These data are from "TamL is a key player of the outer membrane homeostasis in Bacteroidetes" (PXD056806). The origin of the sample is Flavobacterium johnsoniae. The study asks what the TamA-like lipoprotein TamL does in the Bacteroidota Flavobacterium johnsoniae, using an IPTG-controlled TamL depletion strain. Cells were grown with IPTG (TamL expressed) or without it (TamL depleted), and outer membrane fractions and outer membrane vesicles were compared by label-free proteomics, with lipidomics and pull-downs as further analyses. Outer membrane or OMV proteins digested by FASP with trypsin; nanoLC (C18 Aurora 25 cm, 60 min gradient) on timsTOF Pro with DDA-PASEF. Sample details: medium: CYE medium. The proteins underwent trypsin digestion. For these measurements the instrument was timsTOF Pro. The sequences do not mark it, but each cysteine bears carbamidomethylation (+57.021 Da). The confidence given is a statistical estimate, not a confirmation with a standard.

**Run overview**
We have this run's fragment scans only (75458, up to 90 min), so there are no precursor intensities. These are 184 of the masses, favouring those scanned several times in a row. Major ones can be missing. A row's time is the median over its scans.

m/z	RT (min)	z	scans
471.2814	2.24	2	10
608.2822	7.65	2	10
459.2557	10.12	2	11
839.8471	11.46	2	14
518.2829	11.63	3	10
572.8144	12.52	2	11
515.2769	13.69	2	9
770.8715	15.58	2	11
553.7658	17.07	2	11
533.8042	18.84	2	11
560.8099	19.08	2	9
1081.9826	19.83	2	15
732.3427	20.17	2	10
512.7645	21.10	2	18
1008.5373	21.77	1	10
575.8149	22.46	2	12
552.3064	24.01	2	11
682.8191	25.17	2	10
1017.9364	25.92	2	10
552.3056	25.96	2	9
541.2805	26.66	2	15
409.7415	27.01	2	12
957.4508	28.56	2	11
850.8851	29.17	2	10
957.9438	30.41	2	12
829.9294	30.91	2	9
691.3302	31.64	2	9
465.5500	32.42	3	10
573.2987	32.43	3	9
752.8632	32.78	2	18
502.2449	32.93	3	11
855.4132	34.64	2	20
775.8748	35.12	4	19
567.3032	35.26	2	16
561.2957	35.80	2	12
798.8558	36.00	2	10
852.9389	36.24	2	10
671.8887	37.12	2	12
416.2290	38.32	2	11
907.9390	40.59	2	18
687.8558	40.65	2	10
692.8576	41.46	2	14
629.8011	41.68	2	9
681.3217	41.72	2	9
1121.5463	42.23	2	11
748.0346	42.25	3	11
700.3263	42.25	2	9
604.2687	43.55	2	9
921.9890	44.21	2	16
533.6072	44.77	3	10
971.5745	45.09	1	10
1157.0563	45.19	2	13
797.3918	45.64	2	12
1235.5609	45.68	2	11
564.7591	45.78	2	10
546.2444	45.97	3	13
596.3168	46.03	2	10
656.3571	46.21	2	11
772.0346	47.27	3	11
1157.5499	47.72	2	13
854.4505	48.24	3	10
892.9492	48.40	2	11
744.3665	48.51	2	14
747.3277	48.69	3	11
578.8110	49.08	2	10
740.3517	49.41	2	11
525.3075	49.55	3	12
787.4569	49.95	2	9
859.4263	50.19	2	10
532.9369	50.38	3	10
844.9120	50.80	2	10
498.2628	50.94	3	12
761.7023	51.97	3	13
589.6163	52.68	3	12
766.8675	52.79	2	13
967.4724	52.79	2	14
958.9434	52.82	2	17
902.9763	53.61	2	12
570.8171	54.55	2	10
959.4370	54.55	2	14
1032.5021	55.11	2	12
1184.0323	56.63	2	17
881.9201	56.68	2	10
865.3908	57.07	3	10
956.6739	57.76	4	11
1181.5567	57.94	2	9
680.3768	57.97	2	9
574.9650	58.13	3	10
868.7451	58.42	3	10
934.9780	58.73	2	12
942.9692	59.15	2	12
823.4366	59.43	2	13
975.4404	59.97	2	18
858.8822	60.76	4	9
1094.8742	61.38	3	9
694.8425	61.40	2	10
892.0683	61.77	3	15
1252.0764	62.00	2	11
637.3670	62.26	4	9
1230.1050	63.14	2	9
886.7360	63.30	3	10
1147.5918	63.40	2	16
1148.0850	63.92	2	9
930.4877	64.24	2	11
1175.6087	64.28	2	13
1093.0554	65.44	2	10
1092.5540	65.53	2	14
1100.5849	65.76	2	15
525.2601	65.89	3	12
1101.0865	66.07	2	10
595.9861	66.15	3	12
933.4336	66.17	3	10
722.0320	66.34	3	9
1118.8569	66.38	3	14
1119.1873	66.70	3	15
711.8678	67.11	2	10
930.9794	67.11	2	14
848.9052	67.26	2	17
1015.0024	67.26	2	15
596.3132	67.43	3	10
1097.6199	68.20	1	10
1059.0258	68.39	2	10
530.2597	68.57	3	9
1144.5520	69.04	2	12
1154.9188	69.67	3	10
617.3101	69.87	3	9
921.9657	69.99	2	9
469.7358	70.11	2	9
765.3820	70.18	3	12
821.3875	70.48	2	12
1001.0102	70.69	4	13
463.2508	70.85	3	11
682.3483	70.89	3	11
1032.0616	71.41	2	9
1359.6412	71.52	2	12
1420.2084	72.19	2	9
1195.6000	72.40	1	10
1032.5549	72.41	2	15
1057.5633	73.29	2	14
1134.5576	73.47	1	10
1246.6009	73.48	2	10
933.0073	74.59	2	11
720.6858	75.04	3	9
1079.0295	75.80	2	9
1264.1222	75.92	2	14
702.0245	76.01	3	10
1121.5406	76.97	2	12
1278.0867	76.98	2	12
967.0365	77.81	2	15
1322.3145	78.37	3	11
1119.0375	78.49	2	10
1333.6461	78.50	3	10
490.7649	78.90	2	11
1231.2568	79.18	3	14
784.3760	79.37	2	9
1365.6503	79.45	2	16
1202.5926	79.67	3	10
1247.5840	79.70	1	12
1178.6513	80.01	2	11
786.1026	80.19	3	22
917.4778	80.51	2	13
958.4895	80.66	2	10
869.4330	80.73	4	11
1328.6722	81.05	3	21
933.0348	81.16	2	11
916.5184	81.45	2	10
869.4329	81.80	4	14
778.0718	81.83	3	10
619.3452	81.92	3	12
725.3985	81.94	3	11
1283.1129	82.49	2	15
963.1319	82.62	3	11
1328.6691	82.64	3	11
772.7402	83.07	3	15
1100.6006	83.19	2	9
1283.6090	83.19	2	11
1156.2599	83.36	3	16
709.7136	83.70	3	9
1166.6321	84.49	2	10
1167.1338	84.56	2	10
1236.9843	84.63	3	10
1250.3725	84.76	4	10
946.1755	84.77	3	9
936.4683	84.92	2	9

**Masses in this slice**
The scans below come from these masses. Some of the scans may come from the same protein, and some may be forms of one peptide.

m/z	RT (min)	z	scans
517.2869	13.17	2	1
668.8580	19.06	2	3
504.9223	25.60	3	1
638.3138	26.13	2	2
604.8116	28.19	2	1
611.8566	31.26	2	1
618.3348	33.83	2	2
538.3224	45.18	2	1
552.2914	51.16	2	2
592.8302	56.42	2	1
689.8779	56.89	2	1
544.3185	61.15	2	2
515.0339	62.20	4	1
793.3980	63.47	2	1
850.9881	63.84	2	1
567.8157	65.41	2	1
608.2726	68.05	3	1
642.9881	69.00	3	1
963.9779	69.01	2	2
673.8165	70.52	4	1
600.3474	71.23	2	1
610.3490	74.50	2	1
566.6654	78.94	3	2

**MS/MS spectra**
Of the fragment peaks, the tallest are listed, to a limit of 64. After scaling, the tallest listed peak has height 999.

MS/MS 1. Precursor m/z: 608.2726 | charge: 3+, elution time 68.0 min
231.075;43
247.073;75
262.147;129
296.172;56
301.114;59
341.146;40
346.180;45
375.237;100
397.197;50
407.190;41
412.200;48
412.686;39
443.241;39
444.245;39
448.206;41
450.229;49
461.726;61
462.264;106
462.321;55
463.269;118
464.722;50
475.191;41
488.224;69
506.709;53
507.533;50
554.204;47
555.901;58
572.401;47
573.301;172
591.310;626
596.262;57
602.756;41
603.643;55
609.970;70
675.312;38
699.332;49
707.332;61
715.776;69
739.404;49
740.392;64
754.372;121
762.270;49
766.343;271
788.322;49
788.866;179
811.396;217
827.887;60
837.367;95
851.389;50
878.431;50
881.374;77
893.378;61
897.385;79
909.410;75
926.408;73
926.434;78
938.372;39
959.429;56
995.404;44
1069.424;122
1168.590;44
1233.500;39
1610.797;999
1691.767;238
Peak assignments: 262.147 -> y2; 375.237 -> y3; 462.264 -> y4; 591.310 -> y5; 754.372 -> y6; 811.396 -> y7; 926.434 -> y8; 707.332 -> y12^2+; 788.866 -> y13^2+; 1691.767 -> y14; 247.073 -> b2; 766.343 -> b6; 897.385 -> b7; 506.709 -> b8^2+; 1069.424 -> b9; 573.301 -> y5-H2O; 397.197 -> y7-H2O^2+; 909.410 -> y8-NH3; 837.367 -> y14-H2O^2+; 995.404 -> b8-NH3; 715.776 -> b12-H2O^2+; 407.190 -> internal-DYK
Rank 1: MDYKDLMDGYESISR
Estimated confidence: 0.99
Protein: ATP-dependent DNA helicase RecG (Fjoh_2935, A5FFS0)

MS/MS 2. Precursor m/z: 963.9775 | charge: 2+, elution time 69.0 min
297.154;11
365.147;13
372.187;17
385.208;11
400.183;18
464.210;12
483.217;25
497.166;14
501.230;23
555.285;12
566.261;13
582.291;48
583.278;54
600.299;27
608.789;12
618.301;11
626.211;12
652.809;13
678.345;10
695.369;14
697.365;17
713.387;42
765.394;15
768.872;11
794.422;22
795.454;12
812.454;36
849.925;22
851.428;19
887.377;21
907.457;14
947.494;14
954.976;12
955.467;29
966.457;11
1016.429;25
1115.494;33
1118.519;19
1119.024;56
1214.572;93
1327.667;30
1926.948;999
Peak assignments: 887.377 -> y7; 1016.429 -> y8; 1115.494 -> y9; 1214.572 -> y10; 1327.667 -> y11; 849.925 -> y15^2+; 400.183 -> b4; 501.230 -> b5; 600.299 -> b6; 713.387 -> b7; 812.454 -> b8; 768.872 -> b14^2+; 483.217 -> b5-H2O; 582.291 -> b6-H2O; 583.278 -> b6-NH3; 695.369 -> b7-H2O; 372.187 -> a4; 954.976 -> p-H2O^2+; 955.467 -> p-NH3^2+; 1926.948 -> p; 497.166 -> internal-HDED
Rank 1: DLGNTVIVVEHDEDIMK
Estimated confidence: 0.99
Protein: UvrABC system protein A (SAMN05444388_105175, A0A1M7BNG6)

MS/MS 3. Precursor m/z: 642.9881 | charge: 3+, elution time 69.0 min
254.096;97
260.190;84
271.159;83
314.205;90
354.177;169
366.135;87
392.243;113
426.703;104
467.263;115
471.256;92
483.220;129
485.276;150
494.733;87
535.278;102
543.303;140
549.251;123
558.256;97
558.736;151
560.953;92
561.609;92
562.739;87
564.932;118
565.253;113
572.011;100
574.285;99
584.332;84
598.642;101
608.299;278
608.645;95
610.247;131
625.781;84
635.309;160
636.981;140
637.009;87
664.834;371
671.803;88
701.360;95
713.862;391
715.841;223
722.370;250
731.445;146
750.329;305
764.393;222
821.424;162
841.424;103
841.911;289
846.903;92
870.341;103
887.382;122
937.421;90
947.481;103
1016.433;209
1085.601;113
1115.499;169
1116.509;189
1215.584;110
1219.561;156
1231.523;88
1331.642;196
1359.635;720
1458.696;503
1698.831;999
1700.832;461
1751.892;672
The same neutral mass as scan 2, in a different charge state and at about the same time. The peaks in common include that scan's y7, y8 and y9.
Peak assignments: 635.309 -> y5; 750.329 -> y6; 887.382 -> y7; 1016.433 -> y8; 1115.499 -> y9; 558.256 -> y9^2+; 713.862 -> y12^2+; 764.393 -> y13^2+; 821.424 -> y14^2+; 1698.831 -> y15; 549.251 -> y9-H2O^2+; 841.424 -> y15-NH3^2+; 483.220 -> b5-H2O; 636.981 -> p-H2O^3+; 314.205 -> internal-TVI; 1116.509 -> y9 iso1
Rank 1: DLGNTVIVVEHDEDIMK
Estimated confidence: 0.99
Protein: UvrABC system protein A (SAMN05444388_105175, A0A1M7BNG6)

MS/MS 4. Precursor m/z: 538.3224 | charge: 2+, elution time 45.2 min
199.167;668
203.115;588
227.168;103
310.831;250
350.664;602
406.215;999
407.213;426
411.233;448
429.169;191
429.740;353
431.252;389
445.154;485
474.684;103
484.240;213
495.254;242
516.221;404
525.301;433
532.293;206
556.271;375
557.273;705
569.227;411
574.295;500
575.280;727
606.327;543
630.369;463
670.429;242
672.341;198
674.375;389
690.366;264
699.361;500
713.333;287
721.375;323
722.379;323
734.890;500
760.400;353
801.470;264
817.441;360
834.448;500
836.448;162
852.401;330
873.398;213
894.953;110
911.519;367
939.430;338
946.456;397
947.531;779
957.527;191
Peak assignments: 406.215 -> y3; 574.295 -> y5; 721.375 -> y6; 834.448 -> y7; 947.531 -> y8; 670.429 -> b6; 801.470 -> b7; 557.273 -> y5-NH3; 817.441 -> y7-NH3; 911.519 -> b8-H2O
Rank 1: KILFPAMQK
Estimated confidence: 0.99
Protein: UvrABC system protein A (SAMN05444388_105175, A0A1M7BNG6)

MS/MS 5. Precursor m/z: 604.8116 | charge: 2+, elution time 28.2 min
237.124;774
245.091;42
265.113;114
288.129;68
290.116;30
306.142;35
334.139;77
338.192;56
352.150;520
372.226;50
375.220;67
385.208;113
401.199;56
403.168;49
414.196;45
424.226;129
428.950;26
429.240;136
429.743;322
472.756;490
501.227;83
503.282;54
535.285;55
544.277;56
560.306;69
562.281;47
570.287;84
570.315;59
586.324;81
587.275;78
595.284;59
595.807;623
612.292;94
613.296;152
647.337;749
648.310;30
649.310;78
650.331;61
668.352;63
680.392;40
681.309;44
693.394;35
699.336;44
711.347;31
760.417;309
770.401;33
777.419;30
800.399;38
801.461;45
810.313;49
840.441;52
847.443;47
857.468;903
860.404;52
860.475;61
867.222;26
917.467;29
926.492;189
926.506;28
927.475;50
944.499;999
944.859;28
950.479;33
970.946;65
Peak assignments: 375.220 -> y3; 503.282 -> y4; 560.306 -> y5; 647.337 -> y6; 760.417 -> y7; 857.468 -> y8; 429.240 -> y8^2+; 944.499 -> y9; 472.756 -> y9^2+; 352.150 -> b3; 562.281 -> b5; 649.310 -> b6; 840.441 -> y8-NH3; 926.492 -> y9-H2O; 927.475 -> y9-NH3; 334.139 -> b3-H2O; 544.277 -> b5-H2O; 237.124 -> a2; 595.807 -> p-H2O^2+; 385.208 -> internal-SPIS; 414.196 -> internal-GQEV
Rank 1: TYSPISGQEVK
Estimated confidence: 0.99
Protein: UvrABC system protein A (SAMN05444388_105175, A0A1M7BNG6)

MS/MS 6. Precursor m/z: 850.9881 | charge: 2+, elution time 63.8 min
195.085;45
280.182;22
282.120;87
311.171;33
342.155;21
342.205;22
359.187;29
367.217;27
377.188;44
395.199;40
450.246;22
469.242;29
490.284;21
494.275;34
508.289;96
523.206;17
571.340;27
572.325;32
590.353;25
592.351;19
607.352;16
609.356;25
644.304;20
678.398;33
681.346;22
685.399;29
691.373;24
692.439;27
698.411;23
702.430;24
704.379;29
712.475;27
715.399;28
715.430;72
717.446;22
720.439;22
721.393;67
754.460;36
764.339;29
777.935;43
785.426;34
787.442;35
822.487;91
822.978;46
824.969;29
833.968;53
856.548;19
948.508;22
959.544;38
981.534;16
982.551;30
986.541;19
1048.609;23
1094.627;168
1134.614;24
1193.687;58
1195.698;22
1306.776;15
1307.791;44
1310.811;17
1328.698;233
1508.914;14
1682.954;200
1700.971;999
Peak assignments: 715.430 -> y6; 981.534 -> y8; 1094.627 -> y9; 1193.687 -> y10; 1306.776 -> y11; 822.487 -> y14^2+; 195.085 -> b2; 282.120 -> b3; 395.199 -> b4; 508.289 -> b5; 607.352 -> b6; 720.439 -> b7; 986.541 -> b9; 1328.698 -> b12; 721.393 -> b13^2+; 777.935 -> b14^2+; 698.411 -> y6-NH3; 377.188 -> b4-H2O; 490.284 -> b5-H2O; 702.430 -> b7-H2O; 1700.971 -> p; 342.205 -> internal-VIE
Rank 1: GHSIIVIEHNLDLIK
Estimated confidence: 0.99
Protein: UvrABC system protein A (SAMN05444388_105175, A0A1M7BNG6)

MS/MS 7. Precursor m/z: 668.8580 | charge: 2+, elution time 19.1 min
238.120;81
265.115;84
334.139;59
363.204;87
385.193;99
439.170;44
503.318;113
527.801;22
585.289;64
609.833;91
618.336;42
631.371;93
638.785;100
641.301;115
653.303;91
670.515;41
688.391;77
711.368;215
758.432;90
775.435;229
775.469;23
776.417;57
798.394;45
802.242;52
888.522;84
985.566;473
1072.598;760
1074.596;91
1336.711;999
Against scan 5, the neutral mass is about 128.09 Da heavier. Moved by the same mass: scan 5's y3 to 503.318 (y4 here), y4 to 631.371 (y5 here), y5 to 688.391 (y6 here), y6 to 775.435 (y7 here), y7 to 888.522 (y8 here).
Peak assignments: 503.318 -> y4; 631.371 -> y5; 688.391 -> y6; 775.435 -> y7; 888.522 -> y8; 985.566 -> y9; 1072.598 -> y10; 618.336 -> y11^2+; 265.115 -> b2; 527.801 -> y10-H2O^2+; 609.833 -> y11-NH3^2+; 334.139 -> b3-H2O; 1336.711 -> p
Rank 1: TYSPISGQEVKK
Estimated confidence: 0.99
Protein: UvrABC system protein A (SAMN05444388_105175, A0A1M7BNG6)

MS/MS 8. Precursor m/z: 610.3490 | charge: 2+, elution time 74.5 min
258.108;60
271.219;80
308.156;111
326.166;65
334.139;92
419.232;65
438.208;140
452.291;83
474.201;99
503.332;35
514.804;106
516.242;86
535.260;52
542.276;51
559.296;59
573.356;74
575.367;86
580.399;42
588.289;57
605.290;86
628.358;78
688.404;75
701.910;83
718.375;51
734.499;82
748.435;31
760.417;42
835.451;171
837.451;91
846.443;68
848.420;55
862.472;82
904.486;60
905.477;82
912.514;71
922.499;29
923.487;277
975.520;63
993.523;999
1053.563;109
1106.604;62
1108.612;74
Peak assignments: 573.356 -> y5; 835.451 -> y7; 993.523 -> y9; 1106.604 -> y10; 718.375 -> b7; 904.486 -> y8-H2O; 975.520 -> y9-H2O; 334.139 -> internal-FDA
Rank 1: LLASFDALIEK
Estimated confidence: 0.99
Protein: UvrABC system protein A (SAMN05444388_105175, A0A1M7BNG6)

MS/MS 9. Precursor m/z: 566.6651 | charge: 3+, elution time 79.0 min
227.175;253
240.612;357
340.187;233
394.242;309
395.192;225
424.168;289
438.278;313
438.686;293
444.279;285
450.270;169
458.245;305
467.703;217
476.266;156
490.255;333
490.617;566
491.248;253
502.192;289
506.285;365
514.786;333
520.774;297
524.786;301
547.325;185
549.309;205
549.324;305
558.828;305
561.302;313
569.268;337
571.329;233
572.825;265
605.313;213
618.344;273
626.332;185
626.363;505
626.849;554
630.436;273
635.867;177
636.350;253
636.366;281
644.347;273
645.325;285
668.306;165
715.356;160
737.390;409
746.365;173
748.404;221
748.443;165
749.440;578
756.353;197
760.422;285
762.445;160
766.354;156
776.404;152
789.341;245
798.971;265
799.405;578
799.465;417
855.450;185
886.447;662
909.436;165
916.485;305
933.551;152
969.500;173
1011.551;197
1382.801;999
Peak assignments: 644.347 -> y5; 458.245 -> y8^2+; 514.786 -> y9^2+; 571.329 -> y10^2+; 1382.801 -> y12; 748.443 -> y13^2+; 798.971 -> y14^2+; 762.445 -> b14^2+; 626.332 -> y5-H2O; 1011.551 -> y9-NH3; 506.285 -> y9-NH3^2+; 626.363 -> y11-H2O^2+; 626.849 -> y11-NH3^2+; 799.465 -> y14^2+ iso1
Rank 1: TTLLQILGTLDKPER
Estimated confidence: 0.99
Protein: Lipoprotein-releasing system ATP-binding protein (SAMN05444388_105198, A0A1M5P2C2)

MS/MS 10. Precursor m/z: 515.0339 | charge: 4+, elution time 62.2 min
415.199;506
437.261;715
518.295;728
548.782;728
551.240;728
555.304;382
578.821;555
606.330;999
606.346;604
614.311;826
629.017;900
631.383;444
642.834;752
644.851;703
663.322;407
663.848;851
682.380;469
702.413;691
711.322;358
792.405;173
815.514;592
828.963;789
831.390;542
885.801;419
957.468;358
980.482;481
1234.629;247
Peak assignments: 518.295 -> y5; 631.383 -> y6; 702.413 -> y7; 815.514 -> y8; 828.963 -> y15^2+; 629.017 -> y17^3+; 548.782 -> b10-H2O^2+
Rank 1: ATIDLDDKELQIAIKGDAK
Estimated confidence: 0.90
Protein: Outer membrane transport energization protein ExbD (Fjoh_0492, A5FMP3)

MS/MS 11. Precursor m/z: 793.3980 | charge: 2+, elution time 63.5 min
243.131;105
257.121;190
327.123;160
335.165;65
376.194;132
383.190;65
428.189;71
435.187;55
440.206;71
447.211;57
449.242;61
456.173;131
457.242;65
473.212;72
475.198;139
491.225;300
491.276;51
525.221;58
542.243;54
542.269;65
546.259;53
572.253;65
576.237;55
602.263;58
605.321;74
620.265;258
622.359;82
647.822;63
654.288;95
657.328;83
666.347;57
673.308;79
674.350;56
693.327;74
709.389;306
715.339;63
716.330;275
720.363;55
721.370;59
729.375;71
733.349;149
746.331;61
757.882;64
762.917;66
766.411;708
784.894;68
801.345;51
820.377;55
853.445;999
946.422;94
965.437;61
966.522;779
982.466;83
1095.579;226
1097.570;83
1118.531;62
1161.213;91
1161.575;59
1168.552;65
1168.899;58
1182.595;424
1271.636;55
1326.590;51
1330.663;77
Peak assignments: 622.359 -> y5; 709.389 -> y6; 766.411 -> y7; 853.445 -> y8; 966.522 -> y9; 1095.579 -> y10; 1182.595 -> y11; 729.375 -> y13^2+; 757.882 -> y14^2+; 257.121 -> b3; 491.225 -> b5; 620.265 -> b6; 733.349 -> b7; 820.377 -> b8; 1326.590 -> b13; 605.321 -> y5-NH3; 720.363 -> y13-H2O^2+; 473.212 -> b5-H2O; 602.263 -> b6-H2O; 715.339 -> b7-H2O; 716.330 -> b7-NH3; 946.422 -> b10-H2O; 784.894 -> p-NH3^2+
Rank 1: AGQFSELSGSFSQIK
Estimated confidence: 0.50
Close rivals: AGQFSEISGSFSQIK 0.50
These differ only by I and L, which have the same mass.
Protein: UvrABC system protein A (SAMN05444388_105175, A0A1M7BNG6)

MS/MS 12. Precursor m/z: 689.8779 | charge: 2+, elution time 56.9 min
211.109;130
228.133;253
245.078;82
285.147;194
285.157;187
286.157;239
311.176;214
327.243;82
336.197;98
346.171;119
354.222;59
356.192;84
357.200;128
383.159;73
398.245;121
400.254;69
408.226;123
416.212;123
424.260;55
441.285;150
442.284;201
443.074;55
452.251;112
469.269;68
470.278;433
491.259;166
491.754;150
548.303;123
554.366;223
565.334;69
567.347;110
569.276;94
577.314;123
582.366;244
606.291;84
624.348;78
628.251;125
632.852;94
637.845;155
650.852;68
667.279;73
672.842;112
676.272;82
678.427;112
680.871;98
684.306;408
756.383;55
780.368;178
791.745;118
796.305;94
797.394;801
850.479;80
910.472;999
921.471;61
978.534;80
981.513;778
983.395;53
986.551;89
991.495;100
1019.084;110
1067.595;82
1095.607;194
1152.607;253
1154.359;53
Peak assignments: 569.276 -> y4; 684.306 -> y5; 797.394 -> y6; 910.472 -> y7; 981.513 -> y8; 491.259 -> y8^2+; 632.852 -> y11^2+; 228.133 -> b2; 285.157 -> b3; 398.245 -> b4; 469.269 -> b5; 582.366 -> b6; 667.279 -> y5-NH3; 780.368 -> y6-NH3; 624.348 -> y11-NH3^2+; 211.109 -> b2-NH3; 452.251 -> b5-NH3; 565.334 -> b6-NH3; 678.427 -> b7-NH3; 441.285 -> a5; 554.366 -> a6; 680.871 -> p-H2O^2+; 245.078 -> internal-DE
Rank 1: NLGLAIIDEQHR
Estimated confidence: 0.99
Protein: ATP-dependent DNA helicase RecG (Fjoh_2935, A5FFS0)

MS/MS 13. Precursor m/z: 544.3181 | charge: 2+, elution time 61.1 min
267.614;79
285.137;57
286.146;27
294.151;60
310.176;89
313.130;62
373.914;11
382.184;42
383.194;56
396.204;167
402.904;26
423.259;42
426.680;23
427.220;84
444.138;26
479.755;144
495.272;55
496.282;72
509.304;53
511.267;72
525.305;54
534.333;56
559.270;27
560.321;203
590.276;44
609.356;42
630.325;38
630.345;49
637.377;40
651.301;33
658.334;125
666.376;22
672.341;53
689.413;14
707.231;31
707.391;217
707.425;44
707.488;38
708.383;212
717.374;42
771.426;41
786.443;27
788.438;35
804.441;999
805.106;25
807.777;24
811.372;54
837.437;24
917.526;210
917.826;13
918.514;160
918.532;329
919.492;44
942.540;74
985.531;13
Peak assignments: 310.176 -> y2; 423.259 -> y3; 560.321 -> y4; 707.391 -> y5; 804.441 -> y6; 917.526 -> y7; 495.272 -> internal-LPFH; 658.334 -> internal-PFHLY
Rank 1: AVLPFHLYK
Estimated confidence: 0.99
Protein: ATPase/kinase involved in NAD metabolism-like protein (Fjoh_1586, A5FJJ4)

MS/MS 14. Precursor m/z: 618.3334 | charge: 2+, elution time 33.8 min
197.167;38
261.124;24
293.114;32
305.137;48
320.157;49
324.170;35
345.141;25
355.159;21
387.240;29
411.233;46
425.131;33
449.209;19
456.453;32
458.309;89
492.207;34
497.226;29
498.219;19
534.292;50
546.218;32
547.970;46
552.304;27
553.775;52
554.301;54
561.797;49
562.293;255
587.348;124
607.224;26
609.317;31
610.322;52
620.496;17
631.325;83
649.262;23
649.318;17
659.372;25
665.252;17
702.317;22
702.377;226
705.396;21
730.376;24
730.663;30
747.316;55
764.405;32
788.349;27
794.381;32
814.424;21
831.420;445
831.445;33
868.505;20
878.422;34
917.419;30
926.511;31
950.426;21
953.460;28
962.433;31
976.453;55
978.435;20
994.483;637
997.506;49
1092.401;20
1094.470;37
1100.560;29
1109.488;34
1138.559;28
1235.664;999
Peak assignments: none made
Rank 1: unknown

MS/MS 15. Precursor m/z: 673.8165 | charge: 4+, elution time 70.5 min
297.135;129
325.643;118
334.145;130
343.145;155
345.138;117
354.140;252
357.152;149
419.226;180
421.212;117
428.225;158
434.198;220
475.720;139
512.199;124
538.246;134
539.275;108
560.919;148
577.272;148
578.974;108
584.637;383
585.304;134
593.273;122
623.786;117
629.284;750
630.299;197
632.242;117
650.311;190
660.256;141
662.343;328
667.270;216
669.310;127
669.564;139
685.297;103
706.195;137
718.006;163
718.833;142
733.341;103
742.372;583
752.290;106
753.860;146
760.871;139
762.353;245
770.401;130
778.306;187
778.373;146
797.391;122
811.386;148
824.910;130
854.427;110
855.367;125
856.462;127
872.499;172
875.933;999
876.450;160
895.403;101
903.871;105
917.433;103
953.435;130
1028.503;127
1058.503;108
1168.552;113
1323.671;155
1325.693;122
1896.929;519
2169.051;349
Peak assignments: 629.284 -> y5; 742.372 -> y6; 428.225 -> y7^2+; 1323.671 -> y11; 662.343 -> y11^2+; 1896.929 -> y16; 2169.051 -> y19; 685.297 -> b12^2+; 419.226 -> y7-H2O^2+; 343.145 -> b3-H2O; 778.306 -> b7-H2O; 669.310 -> p-H2O^4+; 669.564 -> p-NH3^4+; 354.140 -> internal-SEH
Rank 1: CSLYGSQFSMAHPEIELLSEHEK
Estimated confidence: 0.90
Protein: ATP-dependent DNA helicase RecG (Fjoh_2935, A5FFS0)

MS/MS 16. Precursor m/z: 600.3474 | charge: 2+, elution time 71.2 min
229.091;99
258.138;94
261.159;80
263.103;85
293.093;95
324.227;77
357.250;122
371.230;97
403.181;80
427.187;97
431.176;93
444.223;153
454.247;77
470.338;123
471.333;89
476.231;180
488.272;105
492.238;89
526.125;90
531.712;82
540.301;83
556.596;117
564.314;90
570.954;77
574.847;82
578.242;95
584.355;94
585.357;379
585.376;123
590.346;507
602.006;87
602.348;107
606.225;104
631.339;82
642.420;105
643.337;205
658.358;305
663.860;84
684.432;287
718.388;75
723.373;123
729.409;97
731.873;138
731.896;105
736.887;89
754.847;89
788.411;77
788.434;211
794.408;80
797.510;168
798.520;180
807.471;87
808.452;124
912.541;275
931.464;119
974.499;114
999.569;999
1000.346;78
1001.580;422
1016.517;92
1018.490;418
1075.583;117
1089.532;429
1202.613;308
Peak assignments: 357.250 -> y3; 470.338 -> y4; 585.357 -> y5; 684.432 -> y6; 797.510 -> y7; 912.541 -> y8; 999.569 -> y9; 403.181 -> b4; 324.227 -> internal-LPI
Rank 1: TVSDLVDLPIK
Estimated confidence: 0.99
Protein: UvrABC system protein A (SAMN05444388_105175, A0A1M7BNG6)

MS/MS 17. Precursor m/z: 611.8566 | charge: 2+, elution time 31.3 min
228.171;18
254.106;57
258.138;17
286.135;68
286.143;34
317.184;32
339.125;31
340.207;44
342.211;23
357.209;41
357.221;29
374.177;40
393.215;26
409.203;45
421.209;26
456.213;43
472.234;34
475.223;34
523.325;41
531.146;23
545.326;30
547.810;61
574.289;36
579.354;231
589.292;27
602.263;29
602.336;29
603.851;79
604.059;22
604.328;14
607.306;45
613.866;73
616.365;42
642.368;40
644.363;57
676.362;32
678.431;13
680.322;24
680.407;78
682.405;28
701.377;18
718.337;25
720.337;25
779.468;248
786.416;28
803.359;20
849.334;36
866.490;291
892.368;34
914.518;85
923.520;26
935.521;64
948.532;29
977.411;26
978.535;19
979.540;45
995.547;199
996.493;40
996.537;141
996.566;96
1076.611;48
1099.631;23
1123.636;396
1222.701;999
Peak assignments: 579.354 -> y5; 680.407 -> y6; 779.468 -> y7; 866.490 -> y8; 995.547 -> y9; 1123.636 -> y10; 228.171 -> b2; 357.209 -> b3; 644.363 -> b6; 701.377 -> b7; 1076.611 -> b10; 616.365 -> a6; 1222.701 -> p; 421.209 -> internal-TGVY
Rank 1: VKESVTGVYLK
Estimated confidence: 0.99
Protein: UvrABC system protein A (SAMN05444388_105175, A0A1M7BNG6)

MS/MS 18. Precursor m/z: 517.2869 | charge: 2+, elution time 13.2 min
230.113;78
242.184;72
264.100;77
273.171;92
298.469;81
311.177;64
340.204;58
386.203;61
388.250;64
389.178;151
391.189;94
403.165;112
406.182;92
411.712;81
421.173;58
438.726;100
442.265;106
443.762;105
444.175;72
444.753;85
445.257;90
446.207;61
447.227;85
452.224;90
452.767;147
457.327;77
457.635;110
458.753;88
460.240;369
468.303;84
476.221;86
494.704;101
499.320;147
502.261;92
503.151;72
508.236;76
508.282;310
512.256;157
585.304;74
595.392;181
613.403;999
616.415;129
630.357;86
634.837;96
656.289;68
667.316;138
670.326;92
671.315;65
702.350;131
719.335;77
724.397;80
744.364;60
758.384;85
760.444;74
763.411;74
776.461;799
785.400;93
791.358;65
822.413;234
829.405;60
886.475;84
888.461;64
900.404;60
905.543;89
Peak assignments: 613.403 -> y5; 776.461 -> y6; 452.767 -> y7^2+; 421.173 -> b3; 499.320 -> y4-NH3; 403.165 -> b3-H2O; 230.113 -> a2; 508.282 -> p-H2O^2+
Rank 1: EQYPQIKK
Estimated confidence: 0.90
Protein: Outer membrane transport energization protein ExbD (Fjoh_0492, A5FMP3)

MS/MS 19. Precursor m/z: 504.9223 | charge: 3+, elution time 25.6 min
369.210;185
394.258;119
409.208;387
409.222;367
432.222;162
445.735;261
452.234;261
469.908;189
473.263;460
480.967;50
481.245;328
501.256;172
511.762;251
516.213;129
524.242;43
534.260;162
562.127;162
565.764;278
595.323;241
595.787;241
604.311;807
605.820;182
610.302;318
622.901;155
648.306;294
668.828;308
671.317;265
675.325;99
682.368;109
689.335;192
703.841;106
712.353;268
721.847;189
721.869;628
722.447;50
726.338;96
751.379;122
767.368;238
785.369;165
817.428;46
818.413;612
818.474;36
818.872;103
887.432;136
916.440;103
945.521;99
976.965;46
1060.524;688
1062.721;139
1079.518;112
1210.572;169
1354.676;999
Peak assignments: 817.428 -> y6; 409.208 -> y6^2+; 945.521 -> y7; 473.263 -> y7^2+; 1060.524 -> y8; 604.311 -> y9^2+; 1354.676 -> y10; 452.234 -> y10^3+; 481.245 -> b8^2+; 610.302 -> b10^2+; 534.260 -> y4-H2O; 595.787 -> y9-NH3^2+; 668.828 -> y10-H2O^2+; 712.353 -> y11-H2O^2+; 675.325 -> b11-NH3^2+; 394.258 -> internal-KHK
Rank 1: ASFFDKHKEEFK
Estimated confidence: 0.98
Protein: ATPase/kinase involved in NAD metabolism-like protein (Fjoh_1586, A5FJJ4)

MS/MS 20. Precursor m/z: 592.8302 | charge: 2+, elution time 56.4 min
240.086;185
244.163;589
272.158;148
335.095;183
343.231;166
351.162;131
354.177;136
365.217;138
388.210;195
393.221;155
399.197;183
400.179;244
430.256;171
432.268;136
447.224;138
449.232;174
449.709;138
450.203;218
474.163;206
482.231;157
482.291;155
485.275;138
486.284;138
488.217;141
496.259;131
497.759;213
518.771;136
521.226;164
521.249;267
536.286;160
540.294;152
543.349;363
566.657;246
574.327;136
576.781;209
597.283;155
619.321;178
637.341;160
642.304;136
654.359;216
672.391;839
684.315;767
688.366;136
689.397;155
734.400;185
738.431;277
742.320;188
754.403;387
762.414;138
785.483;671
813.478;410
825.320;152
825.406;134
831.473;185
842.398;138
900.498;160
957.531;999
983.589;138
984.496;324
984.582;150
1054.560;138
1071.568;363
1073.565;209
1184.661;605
Peak assignments: 244.163 -> y2; 343.231 -> y3; 543.349 -> y5; 672.391 -> y6; 785.483 -> y7; 900.498 -> y8; 957.531 -> y9; 1071.568 -> y10; 536.286 -> y10^2+; 400.179 -> b4; 642.304 -> b6; 1054.560 -> y10-NH3; 825.406 -> b8-NH3
Rank 1: LNGDLEISVPK
Estimated confidence: 0.99
Protein: UvrABC system protein A (SAMN05444388_105175, A0A1M7BNG6)

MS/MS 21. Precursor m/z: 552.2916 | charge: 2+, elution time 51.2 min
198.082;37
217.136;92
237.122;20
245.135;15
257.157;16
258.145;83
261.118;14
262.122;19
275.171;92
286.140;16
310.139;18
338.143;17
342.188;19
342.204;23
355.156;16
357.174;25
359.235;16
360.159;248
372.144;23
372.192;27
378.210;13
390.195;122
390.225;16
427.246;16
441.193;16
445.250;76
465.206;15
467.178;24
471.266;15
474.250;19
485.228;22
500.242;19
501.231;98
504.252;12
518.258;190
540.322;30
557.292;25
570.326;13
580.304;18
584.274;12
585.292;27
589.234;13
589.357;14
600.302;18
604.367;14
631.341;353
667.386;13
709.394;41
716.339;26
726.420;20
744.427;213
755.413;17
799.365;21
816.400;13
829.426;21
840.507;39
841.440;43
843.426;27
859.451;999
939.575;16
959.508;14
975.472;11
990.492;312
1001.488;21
Peak assignments: 275.171 -> y2; 390.195 -> y3; 518.258 -> y4; 631.341 -> y5; 744.427 -> y6; 859.451 -> y7; 990.492 -> y8; 245.135 -> b2; 360.159 -> b3; 258.145 -> y2-NH3; 372.192 -> y3-H2O; 500.242 -> y4-H2O; 501.231 -> y4-NH3; 726.420 -> y6-H2O; 841.440 -> y7-H2O; 217.136 -> a2; 342.204 -> internal-DIL
Rank 1: IMDILQDQK
Estimated confidence: 0.99
Protein: Outer membrane transport energization protein ExbD (Fjoh_0492, A5FMP3)

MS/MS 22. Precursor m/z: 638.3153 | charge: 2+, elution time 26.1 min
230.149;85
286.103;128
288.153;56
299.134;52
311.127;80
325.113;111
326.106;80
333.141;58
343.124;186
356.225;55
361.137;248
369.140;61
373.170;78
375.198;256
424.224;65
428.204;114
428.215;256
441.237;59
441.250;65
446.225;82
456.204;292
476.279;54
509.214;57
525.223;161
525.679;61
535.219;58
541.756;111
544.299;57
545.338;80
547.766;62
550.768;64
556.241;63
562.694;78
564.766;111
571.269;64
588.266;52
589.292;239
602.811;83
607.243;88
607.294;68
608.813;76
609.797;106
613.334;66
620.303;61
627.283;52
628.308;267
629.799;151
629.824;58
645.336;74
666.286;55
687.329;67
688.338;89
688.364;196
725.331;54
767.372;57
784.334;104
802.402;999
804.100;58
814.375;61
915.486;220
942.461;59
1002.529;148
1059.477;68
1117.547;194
Peak assignments: 375.198 -> y3; 589.292 -> y5; 688.364 -> y6; 802.402 -> y7; 915.486 -> y8; 1117.547 -> y10; 609.797 -> y11^2+; 361.137 -> b4; 588.266 -> b6; 687.329 -> b7; 550.768 -> y10-NH3^2+; 343.124 -> b4-H2O; 456.204 -> b5-H2O; 333.141 -> a4; 629.799 -> p-NH3^2+; 428.215 -> internal-NVDV
Rank 1: GTDSINVDVNNK
Estimated confidence: 0.99
Protein: ATPase/kinase involved in NAD metabolism-like protein (Fjoh_1586, A5FJJ4)

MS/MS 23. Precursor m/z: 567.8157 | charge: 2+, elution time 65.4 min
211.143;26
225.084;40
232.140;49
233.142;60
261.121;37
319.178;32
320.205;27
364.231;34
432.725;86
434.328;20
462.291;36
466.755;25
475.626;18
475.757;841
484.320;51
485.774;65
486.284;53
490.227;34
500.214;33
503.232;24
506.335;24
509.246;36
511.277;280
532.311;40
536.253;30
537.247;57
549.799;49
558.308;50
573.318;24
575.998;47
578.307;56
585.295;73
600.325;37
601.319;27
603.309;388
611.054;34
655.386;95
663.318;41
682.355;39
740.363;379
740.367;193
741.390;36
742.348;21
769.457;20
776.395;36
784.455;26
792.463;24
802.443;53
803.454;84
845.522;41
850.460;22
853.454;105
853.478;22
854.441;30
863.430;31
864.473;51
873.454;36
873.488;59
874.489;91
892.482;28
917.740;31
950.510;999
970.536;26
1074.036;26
Peak assignments: 232.140 -> y2; 490.227 -> y4; 603.309 -> y5; 740.367 -> y6; 853.454 -> y7; 950.510 -> y8; 475.757 -> y8^2+; 511.277 -> y9^2+; 585.295 -> y5-H2O; 466.755 -> y8-H2O^2+; 211.143 -> internal-PI
Rank 1: LAPIHLEEGR
Estimated confidence: 0.99
Protein: UvrABC system protein A (SAMN05444388_105175, A0A1M7BNG6)

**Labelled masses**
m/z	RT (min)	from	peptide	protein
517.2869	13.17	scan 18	EQYPQIKK	Outer membrane transport energization protein ExbD (A5FMP3)
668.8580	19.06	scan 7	TYSPISGQEVKK	UvrABC system protein A (A0A1M7BNG6)
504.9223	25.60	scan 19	ASFFDKHKEEFK	ATPase/kinase involved in NAD metabolism-like protein (A5FJJ4)
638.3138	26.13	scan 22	GTDSINVDVNNK	ATPase/kinase involved in NAD metabolism-like protein (A5FJJ4)
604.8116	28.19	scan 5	TYSPISGQEVK	UvrABC system protein A (A0A1M7BNG6)
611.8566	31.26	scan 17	VKESVTGVYLK	UvrABC system protein A (A0A1M7BNG6)
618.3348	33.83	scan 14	not assigned	-
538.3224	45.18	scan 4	KILFPAMQK	UvrABC system protein A (A0A1M7BNG6)
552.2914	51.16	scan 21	IMDILQDQK	Outer membrane transport energization protein ExbD (A5FMP3)
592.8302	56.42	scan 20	LNGDLEISVPK	UvrABC system protein A (A0A1M7BNG6)
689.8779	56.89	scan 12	NLGLAIIDEQHR	ATP-dependent DNA helicase RecG (A5FFS0)
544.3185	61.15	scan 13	AVLPFHLYK	ATPase/kinase involved in NAD metabolism-like protein (A5FJJ4)
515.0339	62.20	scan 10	ATIDLDDKELQIAIKGDAK	Outer membrane transport energization protein ExbD (A5FMP3)
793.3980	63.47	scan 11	AGQFSELSGSFSQIK (I or L uncertain)	UvrABC system protein A (A0A1M7BNG6)
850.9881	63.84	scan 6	GHSIIVIEHNLDLIK	UvrABC system protein A (A0A1M7BNG6)
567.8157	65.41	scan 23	LAPIHLEEGR	UvrABC system protein A (A0A1M7BNG6)
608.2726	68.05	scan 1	MDYKDLMDGYESISR	ATP-dependent DNA helicase RecG (A5FFS0)
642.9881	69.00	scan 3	DLGNTVIVVEHDEDIMK	UvrABC system protein A (A0A1M7BNG6)
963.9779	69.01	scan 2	DLGNTVIVVEHDEDIMK	UvrABC system protein A (A0A1M7BNG6)
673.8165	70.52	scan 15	CSLYGSQFSMAHPEIELLSEHEK	ATP-dependent DNA helicase RecG (A5FFS0)
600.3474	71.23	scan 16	TVSDLVDLPIK	UvrABC system protein A (A0A1M7BNG6)
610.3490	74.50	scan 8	LLASFDALIEK	UvrABC system protein A (A0A1M7BNG6)
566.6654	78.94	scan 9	TTLLQILGTLDKPER	Lipoprotein-releasing system ATP-binding protein (A0A1M5P2C2)

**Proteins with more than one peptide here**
- Scans 1, 12 and 15: 3 peptides of ATP-dependent DNA helicase RecG (Fjoh_2935, A5FFS0). These scans cover residues 122-144, 393-404 and 498-512 of its 702 residues.
- Scans 2, 3, 4, 5, 6, 7, 8, 11, 16, 17, 20 and 23: 11 peptides of UvrABC system protein A (SAMN05444388_105175, A0A1M7BNG6). These scans cover residues 128-139, 161-170, 418-428, 527-543, 582-592, 640-648, 657-671, 862-887 and 918-928 of its 931 residues.
- Scans 10, 18 and 21: 3 peptides of Outer membrane transport energization protein ExbD (Fjoh_0492, A5FMP3). These scans cover residues 158-193 of its 208 residues.
- Scans 13, 19 and 22: 3 peptides of ATPase/kinase involved in NAD metabolism-like protein (Fjoh_1586, A5FJJ4). These scans cover residues 247-258, 359-367 and 434-445 of its 704 residues.